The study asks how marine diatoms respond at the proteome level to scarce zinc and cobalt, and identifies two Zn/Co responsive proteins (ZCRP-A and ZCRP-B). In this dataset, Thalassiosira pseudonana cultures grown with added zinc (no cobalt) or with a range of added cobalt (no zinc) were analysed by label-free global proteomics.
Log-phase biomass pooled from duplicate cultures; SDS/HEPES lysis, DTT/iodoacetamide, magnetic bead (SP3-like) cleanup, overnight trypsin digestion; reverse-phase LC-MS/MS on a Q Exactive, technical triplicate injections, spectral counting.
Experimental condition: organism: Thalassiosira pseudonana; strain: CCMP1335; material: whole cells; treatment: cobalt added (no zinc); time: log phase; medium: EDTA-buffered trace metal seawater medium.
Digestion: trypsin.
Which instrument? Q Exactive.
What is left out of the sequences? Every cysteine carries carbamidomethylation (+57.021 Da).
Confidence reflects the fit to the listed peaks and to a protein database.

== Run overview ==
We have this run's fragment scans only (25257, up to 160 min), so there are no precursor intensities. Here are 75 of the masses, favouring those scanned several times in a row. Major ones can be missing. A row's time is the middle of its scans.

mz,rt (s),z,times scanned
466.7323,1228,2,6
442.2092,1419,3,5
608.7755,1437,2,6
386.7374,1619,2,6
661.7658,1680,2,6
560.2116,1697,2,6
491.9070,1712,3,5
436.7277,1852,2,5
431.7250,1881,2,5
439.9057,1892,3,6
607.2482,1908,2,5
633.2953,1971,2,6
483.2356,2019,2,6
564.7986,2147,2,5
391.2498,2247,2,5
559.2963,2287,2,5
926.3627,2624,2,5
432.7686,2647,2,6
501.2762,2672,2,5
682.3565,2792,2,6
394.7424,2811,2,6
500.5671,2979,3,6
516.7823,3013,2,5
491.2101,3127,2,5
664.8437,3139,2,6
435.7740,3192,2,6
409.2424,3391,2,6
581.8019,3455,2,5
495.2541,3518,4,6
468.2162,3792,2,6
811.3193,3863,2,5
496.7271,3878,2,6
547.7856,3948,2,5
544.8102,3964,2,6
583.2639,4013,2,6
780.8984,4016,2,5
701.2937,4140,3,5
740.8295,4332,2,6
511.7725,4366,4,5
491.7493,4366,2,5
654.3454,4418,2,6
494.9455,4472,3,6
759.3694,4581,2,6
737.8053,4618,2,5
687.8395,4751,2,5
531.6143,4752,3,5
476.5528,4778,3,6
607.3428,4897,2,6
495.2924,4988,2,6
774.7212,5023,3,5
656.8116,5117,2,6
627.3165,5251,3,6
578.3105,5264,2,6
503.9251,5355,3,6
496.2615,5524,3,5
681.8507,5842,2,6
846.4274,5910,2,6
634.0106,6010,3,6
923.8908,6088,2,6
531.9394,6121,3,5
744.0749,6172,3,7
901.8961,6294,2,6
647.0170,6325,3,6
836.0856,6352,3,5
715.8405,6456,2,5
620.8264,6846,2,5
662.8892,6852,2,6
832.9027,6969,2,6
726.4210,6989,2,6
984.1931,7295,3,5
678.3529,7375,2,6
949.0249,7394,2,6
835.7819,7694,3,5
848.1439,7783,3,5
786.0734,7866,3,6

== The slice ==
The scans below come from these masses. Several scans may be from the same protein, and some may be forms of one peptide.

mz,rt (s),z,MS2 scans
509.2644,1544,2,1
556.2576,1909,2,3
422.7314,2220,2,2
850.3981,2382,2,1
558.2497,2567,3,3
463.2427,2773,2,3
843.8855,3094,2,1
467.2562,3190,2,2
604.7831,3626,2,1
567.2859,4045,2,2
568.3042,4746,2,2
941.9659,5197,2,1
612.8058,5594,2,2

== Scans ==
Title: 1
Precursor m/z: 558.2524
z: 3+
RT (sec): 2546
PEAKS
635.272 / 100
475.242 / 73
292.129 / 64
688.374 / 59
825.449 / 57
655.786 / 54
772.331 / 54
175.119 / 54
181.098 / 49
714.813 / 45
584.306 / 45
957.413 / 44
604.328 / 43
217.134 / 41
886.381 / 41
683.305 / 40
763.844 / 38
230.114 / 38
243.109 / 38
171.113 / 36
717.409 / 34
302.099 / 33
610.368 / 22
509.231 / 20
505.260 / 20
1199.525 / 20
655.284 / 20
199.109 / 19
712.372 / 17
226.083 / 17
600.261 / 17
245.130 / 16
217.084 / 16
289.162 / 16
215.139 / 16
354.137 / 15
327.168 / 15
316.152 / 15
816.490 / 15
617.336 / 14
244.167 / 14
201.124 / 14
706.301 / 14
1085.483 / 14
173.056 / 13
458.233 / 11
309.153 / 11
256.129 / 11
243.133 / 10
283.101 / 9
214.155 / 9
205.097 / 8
Potential peptides:
  FPTQNQANHCWNR - 99%
Source protein: Uncharacterized protein (THAPSDRAFT_31113, B8BSI6, Thalassiosira pseudonana)
Assignments:
y1: 175.119
a2: 217.134
b2: 245.130
y2: 289.162
internal-PTQ: 327.168
y3: 475.242
y12+++: 509.231
y9++: 600.261
y4: 635.272
y11-NH3++: 706.301
y11++: 714.813
y5: 772.331
y6: 886.381
y7: 957.413
y9: 1199.525

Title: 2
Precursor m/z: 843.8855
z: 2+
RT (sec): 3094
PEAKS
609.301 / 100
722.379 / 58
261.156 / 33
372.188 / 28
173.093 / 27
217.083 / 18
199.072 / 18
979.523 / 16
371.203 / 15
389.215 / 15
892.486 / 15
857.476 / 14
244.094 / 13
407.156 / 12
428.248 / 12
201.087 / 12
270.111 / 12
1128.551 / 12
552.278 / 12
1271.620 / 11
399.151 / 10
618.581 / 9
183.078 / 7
Potential peptides:
  EASEGSM(ox)SGILGYQNK - 99%
Source protein: glyceraldehyde-3-phosphate dehydrogenase (phosphorylating) (THAPSDRAFT_28239, B8C246, Thalassiosira pseudonana)
Assignments:
a2: 173.093
b2-H2O: 183.078
internal-SE-H2O: 199.072
b2: 201.087
internal-SE: 217.083
y2: 261.156
b3-H2O: 270.111
y3-H2O: 371.203
y3-NH3: 372.188
y3: 389.215
b4-H2O: 399.151
y4: 552.278
y5: 609.301
y6: 722.379
y8: 892.486
y9: 979.523

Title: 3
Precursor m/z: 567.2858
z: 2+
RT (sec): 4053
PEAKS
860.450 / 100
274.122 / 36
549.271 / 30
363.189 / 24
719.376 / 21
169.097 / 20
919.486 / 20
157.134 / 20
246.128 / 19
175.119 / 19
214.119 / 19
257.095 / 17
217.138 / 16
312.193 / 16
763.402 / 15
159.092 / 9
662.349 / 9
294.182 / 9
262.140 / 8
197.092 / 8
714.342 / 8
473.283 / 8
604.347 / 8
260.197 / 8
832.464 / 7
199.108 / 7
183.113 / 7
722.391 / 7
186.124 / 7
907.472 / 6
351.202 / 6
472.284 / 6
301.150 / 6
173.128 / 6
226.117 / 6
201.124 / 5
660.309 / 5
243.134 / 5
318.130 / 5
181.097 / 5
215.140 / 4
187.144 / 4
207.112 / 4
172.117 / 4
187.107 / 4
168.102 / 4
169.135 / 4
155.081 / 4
Potential peptides:
  ICPTIWTDK - 99%
Source protein: Uncharacterized protein (THAPSDRAFT_31113, B8BSI6, Thalassiosira pseudonana)
Assignments:
imm(W): 159.092
internal-PT-H2O: 181.097
internal-TI-CO: 187.144
internal-PT: 199.108
internal-TI: 215.140
a2: 246.128
y2: 262.140
b2: 274.122
internal-PTI-H2O: 294.182
internal-PTI: 312.193
y3: 363.189
y4: 549.271
y5: 662.349
internal-PTIWTD: 714.342
y6: 763.402
y7: 860.450

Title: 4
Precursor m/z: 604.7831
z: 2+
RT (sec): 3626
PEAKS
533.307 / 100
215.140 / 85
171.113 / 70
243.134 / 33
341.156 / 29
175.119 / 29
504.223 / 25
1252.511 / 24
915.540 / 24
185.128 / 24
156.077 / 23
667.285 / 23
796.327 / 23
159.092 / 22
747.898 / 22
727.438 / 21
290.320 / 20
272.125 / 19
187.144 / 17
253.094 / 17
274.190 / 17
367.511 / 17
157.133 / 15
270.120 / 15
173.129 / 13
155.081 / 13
Potential peptides:
  VALEEYYANH - 99%
Source protein: Uncharacterized protein (THAPSDRAFT_1339, B8BQN0, Thalassiosira pseudonana)
Assignments:
y1: 156.077
b2: 171.113
y2-NH3: 253.094
y2: 270.120
y3: 341.156
y4: 504.223
y5: 667.285
y6: 796.327

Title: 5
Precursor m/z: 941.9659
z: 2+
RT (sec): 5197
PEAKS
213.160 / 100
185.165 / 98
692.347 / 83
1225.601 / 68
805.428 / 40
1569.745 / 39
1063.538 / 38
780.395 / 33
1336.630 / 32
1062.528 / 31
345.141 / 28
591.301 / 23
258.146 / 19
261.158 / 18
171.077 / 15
Potential peptides:
  VLTSEQYEQLTSDLEK - 90%
Source protein: Prolyl 4-hydroxylase alpha subunit domain-containing protein (THAPSDRAFT_3110, B8BWU6, Thalassiosira pseudonana)
Assignments:
a2: 185.165
b2: 213.160
y2-H2O: 258.146
internal-SEQ: 345.141
y5: 591.301
y6: 692.347
y7: 805.428
y9: 1062.528
y9 M+1: 1063.538
y10: 1225.601
y11-NH3: 1336.630
y13: 1569.745

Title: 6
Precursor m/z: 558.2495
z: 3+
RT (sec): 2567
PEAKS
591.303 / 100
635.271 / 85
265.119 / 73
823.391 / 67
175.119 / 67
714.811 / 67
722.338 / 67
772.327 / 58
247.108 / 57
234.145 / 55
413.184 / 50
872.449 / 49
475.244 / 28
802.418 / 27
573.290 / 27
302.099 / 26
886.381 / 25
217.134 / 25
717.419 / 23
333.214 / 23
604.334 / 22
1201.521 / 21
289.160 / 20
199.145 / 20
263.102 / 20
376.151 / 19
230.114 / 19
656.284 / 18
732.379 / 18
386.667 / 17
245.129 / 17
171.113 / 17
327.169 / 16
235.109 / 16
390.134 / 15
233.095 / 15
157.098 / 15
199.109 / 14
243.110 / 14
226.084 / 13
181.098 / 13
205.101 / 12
The same precursor as scan 1 and at about the same time. Shared peaks include scan 1's b2, y1, y2, y3, y4, y5, y6 and y11++.
Potential peptides:
  FPTQNQANHCWNR - 99%
Source protein: Uncharacterized protein (THAPSDRAFT_31113, B8BSI6, Thalassiosira pseudonana)
Assignments:
y1: 175.119
a2: 217.134
b2: 245.129
y2: 289.160
y5++: 386.667
y3: 475.244
y4: 635.271
y11++: 714.811
y5: 772.327
y6: 886.381

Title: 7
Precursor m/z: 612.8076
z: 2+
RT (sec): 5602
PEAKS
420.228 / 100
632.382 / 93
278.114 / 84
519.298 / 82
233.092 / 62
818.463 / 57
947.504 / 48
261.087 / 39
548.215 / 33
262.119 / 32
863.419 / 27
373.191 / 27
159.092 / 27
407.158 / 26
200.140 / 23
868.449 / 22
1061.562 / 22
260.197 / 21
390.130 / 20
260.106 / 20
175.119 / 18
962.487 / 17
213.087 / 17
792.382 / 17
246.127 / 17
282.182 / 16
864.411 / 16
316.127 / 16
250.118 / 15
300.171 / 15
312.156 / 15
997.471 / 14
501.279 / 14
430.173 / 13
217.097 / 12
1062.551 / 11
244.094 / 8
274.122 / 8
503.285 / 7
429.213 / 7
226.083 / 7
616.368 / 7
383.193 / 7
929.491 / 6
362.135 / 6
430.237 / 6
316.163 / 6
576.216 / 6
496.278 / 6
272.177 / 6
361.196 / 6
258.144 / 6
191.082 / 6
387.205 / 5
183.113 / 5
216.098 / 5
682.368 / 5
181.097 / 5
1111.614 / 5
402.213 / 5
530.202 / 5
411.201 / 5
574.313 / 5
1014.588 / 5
Potential peptides:
  YNEWLVCLK - 99%
Source protein: Uncharacterized protein (THAPSDRAFT_31113, B8BSI6, Thalassiosira pseudonana)
Assignments:
imm(W): 159.092
internal-NE-CO: 216.098
internal-NE-H2O: 226.083
internal-NE: 244.094
internal-CL-CO: 246.127
a2: 250.118
b2-H2O: 260.106
y2: 260.197
b2-NH3: 261.087
internal-WL-CO: 272.177
internal-CL: 274.122
b2: 278.114
internal-WL: 300.171
internal-EW: 316.127
internal-LVC: 373.191
b3-NH3: 390.130
b3: 407.158
internal-EWL-H2O: 411.201
y3: 420.228
internal-EWL: 429.213
internal-NEW: 430.173
y4: 519.298
b4-NH3: 576.216
y5: 632.382
y6: 818.463
y7-H2O: 929.491
y7: 947.504

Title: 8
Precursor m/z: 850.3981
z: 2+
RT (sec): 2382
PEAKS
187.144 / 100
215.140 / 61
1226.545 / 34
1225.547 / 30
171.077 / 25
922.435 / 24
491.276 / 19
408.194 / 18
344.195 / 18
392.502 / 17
Potential peptides:
  TLSTASSESDAQLM(ox)GGK selected as M+1 - 90%
Source protein: Cytochrome c-552/DMSO reductase-like haem-binding domain-containing protein (THAPSDRAFT_21306, B8BUJ6, Thalassiosira pseudonana)
Assignments:
a2: 187.144
b2: 215.140
y4-CH4SO: 344.195
y4: 408.194
y9: 922.435
y12: 1225.547
y12 M+1: 1226.545

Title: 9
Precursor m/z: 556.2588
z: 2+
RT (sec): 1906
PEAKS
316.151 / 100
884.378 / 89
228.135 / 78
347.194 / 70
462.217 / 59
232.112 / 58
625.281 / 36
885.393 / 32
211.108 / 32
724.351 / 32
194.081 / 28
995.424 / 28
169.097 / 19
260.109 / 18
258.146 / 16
Potential peptides:
  VQCVYDAEK - 99%
Source protein: Cytochrome c-552/DMSO reductase-like haem-binding domain-containing protein (THAPSDRAFT_21306, B8BUJ6, Thalassiosira pseudonana)
Assignments:
b2-NH3: 211.108
b2: 228.135
y2-H2O: 258.146
y3: 347.194
y4: 462.217
y5: 625.281
y6: 724.351
y7: 884.378
y8-NH3: 995.424

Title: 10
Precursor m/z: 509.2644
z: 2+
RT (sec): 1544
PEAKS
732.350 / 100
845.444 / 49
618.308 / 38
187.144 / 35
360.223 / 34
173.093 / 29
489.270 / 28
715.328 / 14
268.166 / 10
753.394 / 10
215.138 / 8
Potential peptides:
  ATINEEGGVK - 99%
Source protein: Prolyl 4-hydroxylase alpha subunit domain-containing protein (THAPSDRAFT_3110, B8BWU6, Thalassiosira pseudonana)
Assignments:
b2: 173.093
internal-TI-CO: 187.144
internal-TI: 215.138
b3-H2O: 268.166
y4: 360.223
y5: 489.270
y6: 618.308
b7: 715.328
y7: 732.350
y8: 845.444

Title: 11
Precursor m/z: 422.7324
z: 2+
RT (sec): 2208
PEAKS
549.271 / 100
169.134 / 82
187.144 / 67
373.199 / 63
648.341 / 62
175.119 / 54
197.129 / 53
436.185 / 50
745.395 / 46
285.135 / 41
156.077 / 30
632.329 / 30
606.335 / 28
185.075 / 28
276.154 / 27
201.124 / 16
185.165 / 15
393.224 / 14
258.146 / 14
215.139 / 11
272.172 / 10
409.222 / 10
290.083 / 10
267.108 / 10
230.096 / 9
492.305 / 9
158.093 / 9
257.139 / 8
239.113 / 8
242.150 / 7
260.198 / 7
Potential peptides:
  VPVICEK - 99%
Source protein: Autophagy-related protein (THAPSDRAFT_32176, B8BTK4, Thalassiosira pseudonana)
Assignments:
a2: 169.134
b2: 197.129
y2-H2O: 258.146
y2: 276.154
internal-CE: 290.083
y6++: 373.199
y3: 436.185
y4: 549.271
y5: 648.341
y6: 745.395

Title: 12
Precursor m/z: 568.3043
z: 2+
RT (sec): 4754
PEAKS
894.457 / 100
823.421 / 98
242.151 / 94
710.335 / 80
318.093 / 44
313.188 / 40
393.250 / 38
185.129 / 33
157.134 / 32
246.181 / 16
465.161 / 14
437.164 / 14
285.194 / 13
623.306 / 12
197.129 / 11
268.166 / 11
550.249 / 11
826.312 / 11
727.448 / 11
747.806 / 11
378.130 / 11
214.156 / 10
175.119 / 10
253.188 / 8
Potential peptides:
  AGIALSDDFVK - 99%
Source protein: glyceraldehyde-3-phosphate dehydrogenase (phosphorylating) (THAPSDRAFT_28239, B8C246, Thalassiosira pseudonana)
Assignments:
internal-IA-CO: 157.134
internal-IA: 185.129
a3: 214.156
b3: 242.151
y2: 246.181
a4: 285.194
b4: 313.188
internal-SDD: 318.093
internal-DDF: 378.130
y3: 393.250
internal-SDDF: 465.161
y5: 623.306
y6: 710.335
y7: 823.421
y8: 894.457

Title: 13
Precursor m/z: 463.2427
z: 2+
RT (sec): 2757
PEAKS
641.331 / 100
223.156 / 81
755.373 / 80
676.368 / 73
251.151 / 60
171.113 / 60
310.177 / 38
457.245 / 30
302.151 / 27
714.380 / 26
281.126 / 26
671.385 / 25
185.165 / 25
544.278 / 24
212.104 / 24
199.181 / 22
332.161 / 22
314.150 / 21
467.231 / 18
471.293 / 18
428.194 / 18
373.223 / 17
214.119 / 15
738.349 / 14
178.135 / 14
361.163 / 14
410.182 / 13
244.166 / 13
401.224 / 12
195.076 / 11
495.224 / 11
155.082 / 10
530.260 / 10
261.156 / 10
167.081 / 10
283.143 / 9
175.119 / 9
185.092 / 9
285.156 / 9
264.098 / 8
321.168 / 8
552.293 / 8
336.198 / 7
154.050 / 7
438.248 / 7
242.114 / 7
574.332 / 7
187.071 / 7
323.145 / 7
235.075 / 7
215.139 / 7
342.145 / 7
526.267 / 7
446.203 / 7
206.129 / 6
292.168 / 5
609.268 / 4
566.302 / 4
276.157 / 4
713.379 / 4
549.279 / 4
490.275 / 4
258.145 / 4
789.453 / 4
Potential peptides:
  AVNPSFYK - 98%
Source protein: Uncharacterized protein (THAPSDRAFT_1339, B8BQN0, Thalassiosira pseudonana)
Assignments:
b2: 171.113
b3: 285.156
y2-H2O: 292.168
y2: 310.177
internal-PSF-H2O: 314.150
y5++: 321.168
internal-PSF: 332.161
internal-NPSF: 446.203
y3: 457.245
internal-PSFY: 495.224
y4-H2O: 526.267
y4: 544.278
y5: 641.331
y6-NH3: 738.349
y6: 755.373

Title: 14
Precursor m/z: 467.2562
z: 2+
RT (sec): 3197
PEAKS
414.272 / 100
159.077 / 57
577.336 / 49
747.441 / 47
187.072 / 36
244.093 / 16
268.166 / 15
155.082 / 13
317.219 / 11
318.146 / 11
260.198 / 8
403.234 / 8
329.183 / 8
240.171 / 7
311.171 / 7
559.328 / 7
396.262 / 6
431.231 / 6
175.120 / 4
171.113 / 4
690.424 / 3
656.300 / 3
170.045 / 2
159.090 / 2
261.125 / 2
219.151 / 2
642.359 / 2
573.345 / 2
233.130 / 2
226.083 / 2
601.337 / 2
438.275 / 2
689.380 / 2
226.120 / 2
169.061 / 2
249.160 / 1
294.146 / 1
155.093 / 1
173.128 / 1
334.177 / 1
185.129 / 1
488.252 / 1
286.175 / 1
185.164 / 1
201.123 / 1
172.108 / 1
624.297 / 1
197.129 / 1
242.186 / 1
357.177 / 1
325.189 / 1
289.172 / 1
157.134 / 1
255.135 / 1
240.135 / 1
Potential peptides:
  GEGIYPGIK - 99%
Source protein: Uncharacterized protein (THAPSDRAFT_31113, B8BSI6, Thalassiosira pseudonana)
Assignments:
internal-PG: 155.082
a2: 159.077
b2-H2O: 169.061
internal-GI: 171.113
b2: 187.072
b3-H2O: 226.083
internal-YP-CO: 233.130
y2-H2O: 242.186
b3: 244.093
y2: 260.198
internal-YP: 261.125
internal-PGI: 268.166
y5++: 289.172
y3: 317.219
internal-YPG: 318.146
a4: 329.183
internal-GIY: 334.177
b4: 357.177
y4-H2O: 396.262
y4: 414.272
internal-GIYP: 431.231
y5: 577.336
b7-H2O: 656.300
y6: 690.424
y7: 747.441

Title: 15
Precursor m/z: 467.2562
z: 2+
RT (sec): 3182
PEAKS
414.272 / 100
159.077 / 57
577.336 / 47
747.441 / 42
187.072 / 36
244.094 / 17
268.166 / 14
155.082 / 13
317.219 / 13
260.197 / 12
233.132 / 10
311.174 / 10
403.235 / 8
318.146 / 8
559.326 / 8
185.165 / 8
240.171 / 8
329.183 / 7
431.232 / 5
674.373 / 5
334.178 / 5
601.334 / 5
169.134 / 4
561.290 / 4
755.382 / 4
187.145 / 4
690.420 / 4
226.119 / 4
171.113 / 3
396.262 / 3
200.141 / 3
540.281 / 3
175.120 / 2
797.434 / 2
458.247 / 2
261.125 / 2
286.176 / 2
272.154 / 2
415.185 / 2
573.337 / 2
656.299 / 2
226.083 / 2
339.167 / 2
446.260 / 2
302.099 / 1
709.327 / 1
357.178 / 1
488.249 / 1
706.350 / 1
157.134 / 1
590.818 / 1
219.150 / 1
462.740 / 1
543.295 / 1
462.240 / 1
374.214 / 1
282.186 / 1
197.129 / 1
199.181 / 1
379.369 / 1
The same precursor as scan 14 and at about the same time. The peaks in common include that scan's b3, b4, y2, y3, y4, y5, y6 and y7.
Potential peptides:
  GEGIYPGIK - 99%
Source protein: Uncharacterized protein (THAPSDRAFT_31113, B8BSI6, Thalassiosira pseudonana)
Assignments:
internal-PG: 155.082
a2: 159.077
internal-GI: 171.113
b2: 187.072
b3-H2O: 226.083
b3: 244.094
y2: 260.197
internal-YP: 261.125
internal-PGI: 268.166
y3: 317.219
internal-YPG: 318.146
a4: 329.183
internal-GIY: 334.178
b4-H2O: 339.167
b4: 357.178
y4-H2O: 396.262
y4: 414.272
internal-GIYP: 431.232
p-H2O++: 458.247
y5: 577.336
b7-H2O: 656.299
y6: 690.420
y7: 747.441

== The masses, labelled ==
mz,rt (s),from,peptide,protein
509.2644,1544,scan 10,ATINEEGGVK,Prolyl 4-hydroxylase alpha subunit domain-containing protein (B8BWU6)
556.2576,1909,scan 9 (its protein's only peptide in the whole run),VQCVYDAEK,Cytochrome c-552/DMSO reductase-like haem-binding domain-containing protein (B8BUJ6) (rests on one peptide)
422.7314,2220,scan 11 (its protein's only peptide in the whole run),VPVICEK,Autophagy-related protein (B8BTK4) (rests on one peptide)
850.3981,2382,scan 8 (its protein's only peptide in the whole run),TLSTASSESDAQLM(ox)GGK selected as M+1,Cytochrome c-552/DMSO reductase-like haem-binding domain-containing protein (B8BUJ6) (rests on one peptide)
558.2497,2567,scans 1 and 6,FPTQNQANHCWNR,Uncharacterized protein (B8BSI6)
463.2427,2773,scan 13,AVNPSFYK,Uncharacterized protein (B8BQN0)
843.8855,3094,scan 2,EASEGSM(ox)SGILGYQNK,glyceraldehyde-3-phosphate dehydrogenase (phosphorylating) (B8C246)
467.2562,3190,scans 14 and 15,GEGIYPGIK,Uncharacterized protein (B8BSI6)
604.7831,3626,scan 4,VALEEYYANH,Uncharacterized protein (B8BQN0)
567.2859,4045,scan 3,ICPTIWTDK,Uncharacterized protein (B8BSI6)
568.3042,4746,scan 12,AGIALSDDFVK,glyceraldehyde-3-phosphate dehydrogenase (phosphorylating) (B8C246)
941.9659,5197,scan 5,VLTSEQYEQLTSDLEK,Prolyl 4-hydroxylase alpha subunit domain-containing protein (B8BWU6)
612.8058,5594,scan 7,YNEWLVCLK,Uncharacterized protein (B8BSI6)

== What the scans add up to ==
- Scans 1, 3, 6, 7, 14 and 15: 4 peptides of Uncharacterized protein (THAPSDRAFT_31113, B8BSI6, Thalassiosira pseudonana). These scans cover residues 9-30, 48-56 and 62-70 of its 72 residues.
- Scans 2 and 12: 2 peptides of glyceraldehyde-3-phosphate dehydrogenase (phosphorylating) (THAPSDRAFT_28239, B8C246, Thalassiosira pseudonana). These scans cover residues 544-559 and 579-589 of its 615 residues.
- Scans 4 and 13: 2 peptides of Uncharacterized protein (THAPSDRAFT_1339, B8BQN0, Thalassiosira pseudonana). These scans cover residues 7-14 and 177-186 of its 192 residues.
- Scans 5 and 10: 2 peptides of Prolyl 4-hydroxylase alpha subunit domain-containing protein (THAPSDRAFT_3110, B8BWU6, Thalassiosira pseudonana). These scans cover residues 2-11 and 81-96 of its 494 residues.
- Scans 8 and 9: 2 peptides of Cytochrome c-552/DMSO reductase-like haem-binding domain-containing protein (THAPSDRAFT_21306, B8BUJ6, Thalassiosira pseudonana). These scans cover residues 75-83 and 223-239 of its 331 residues.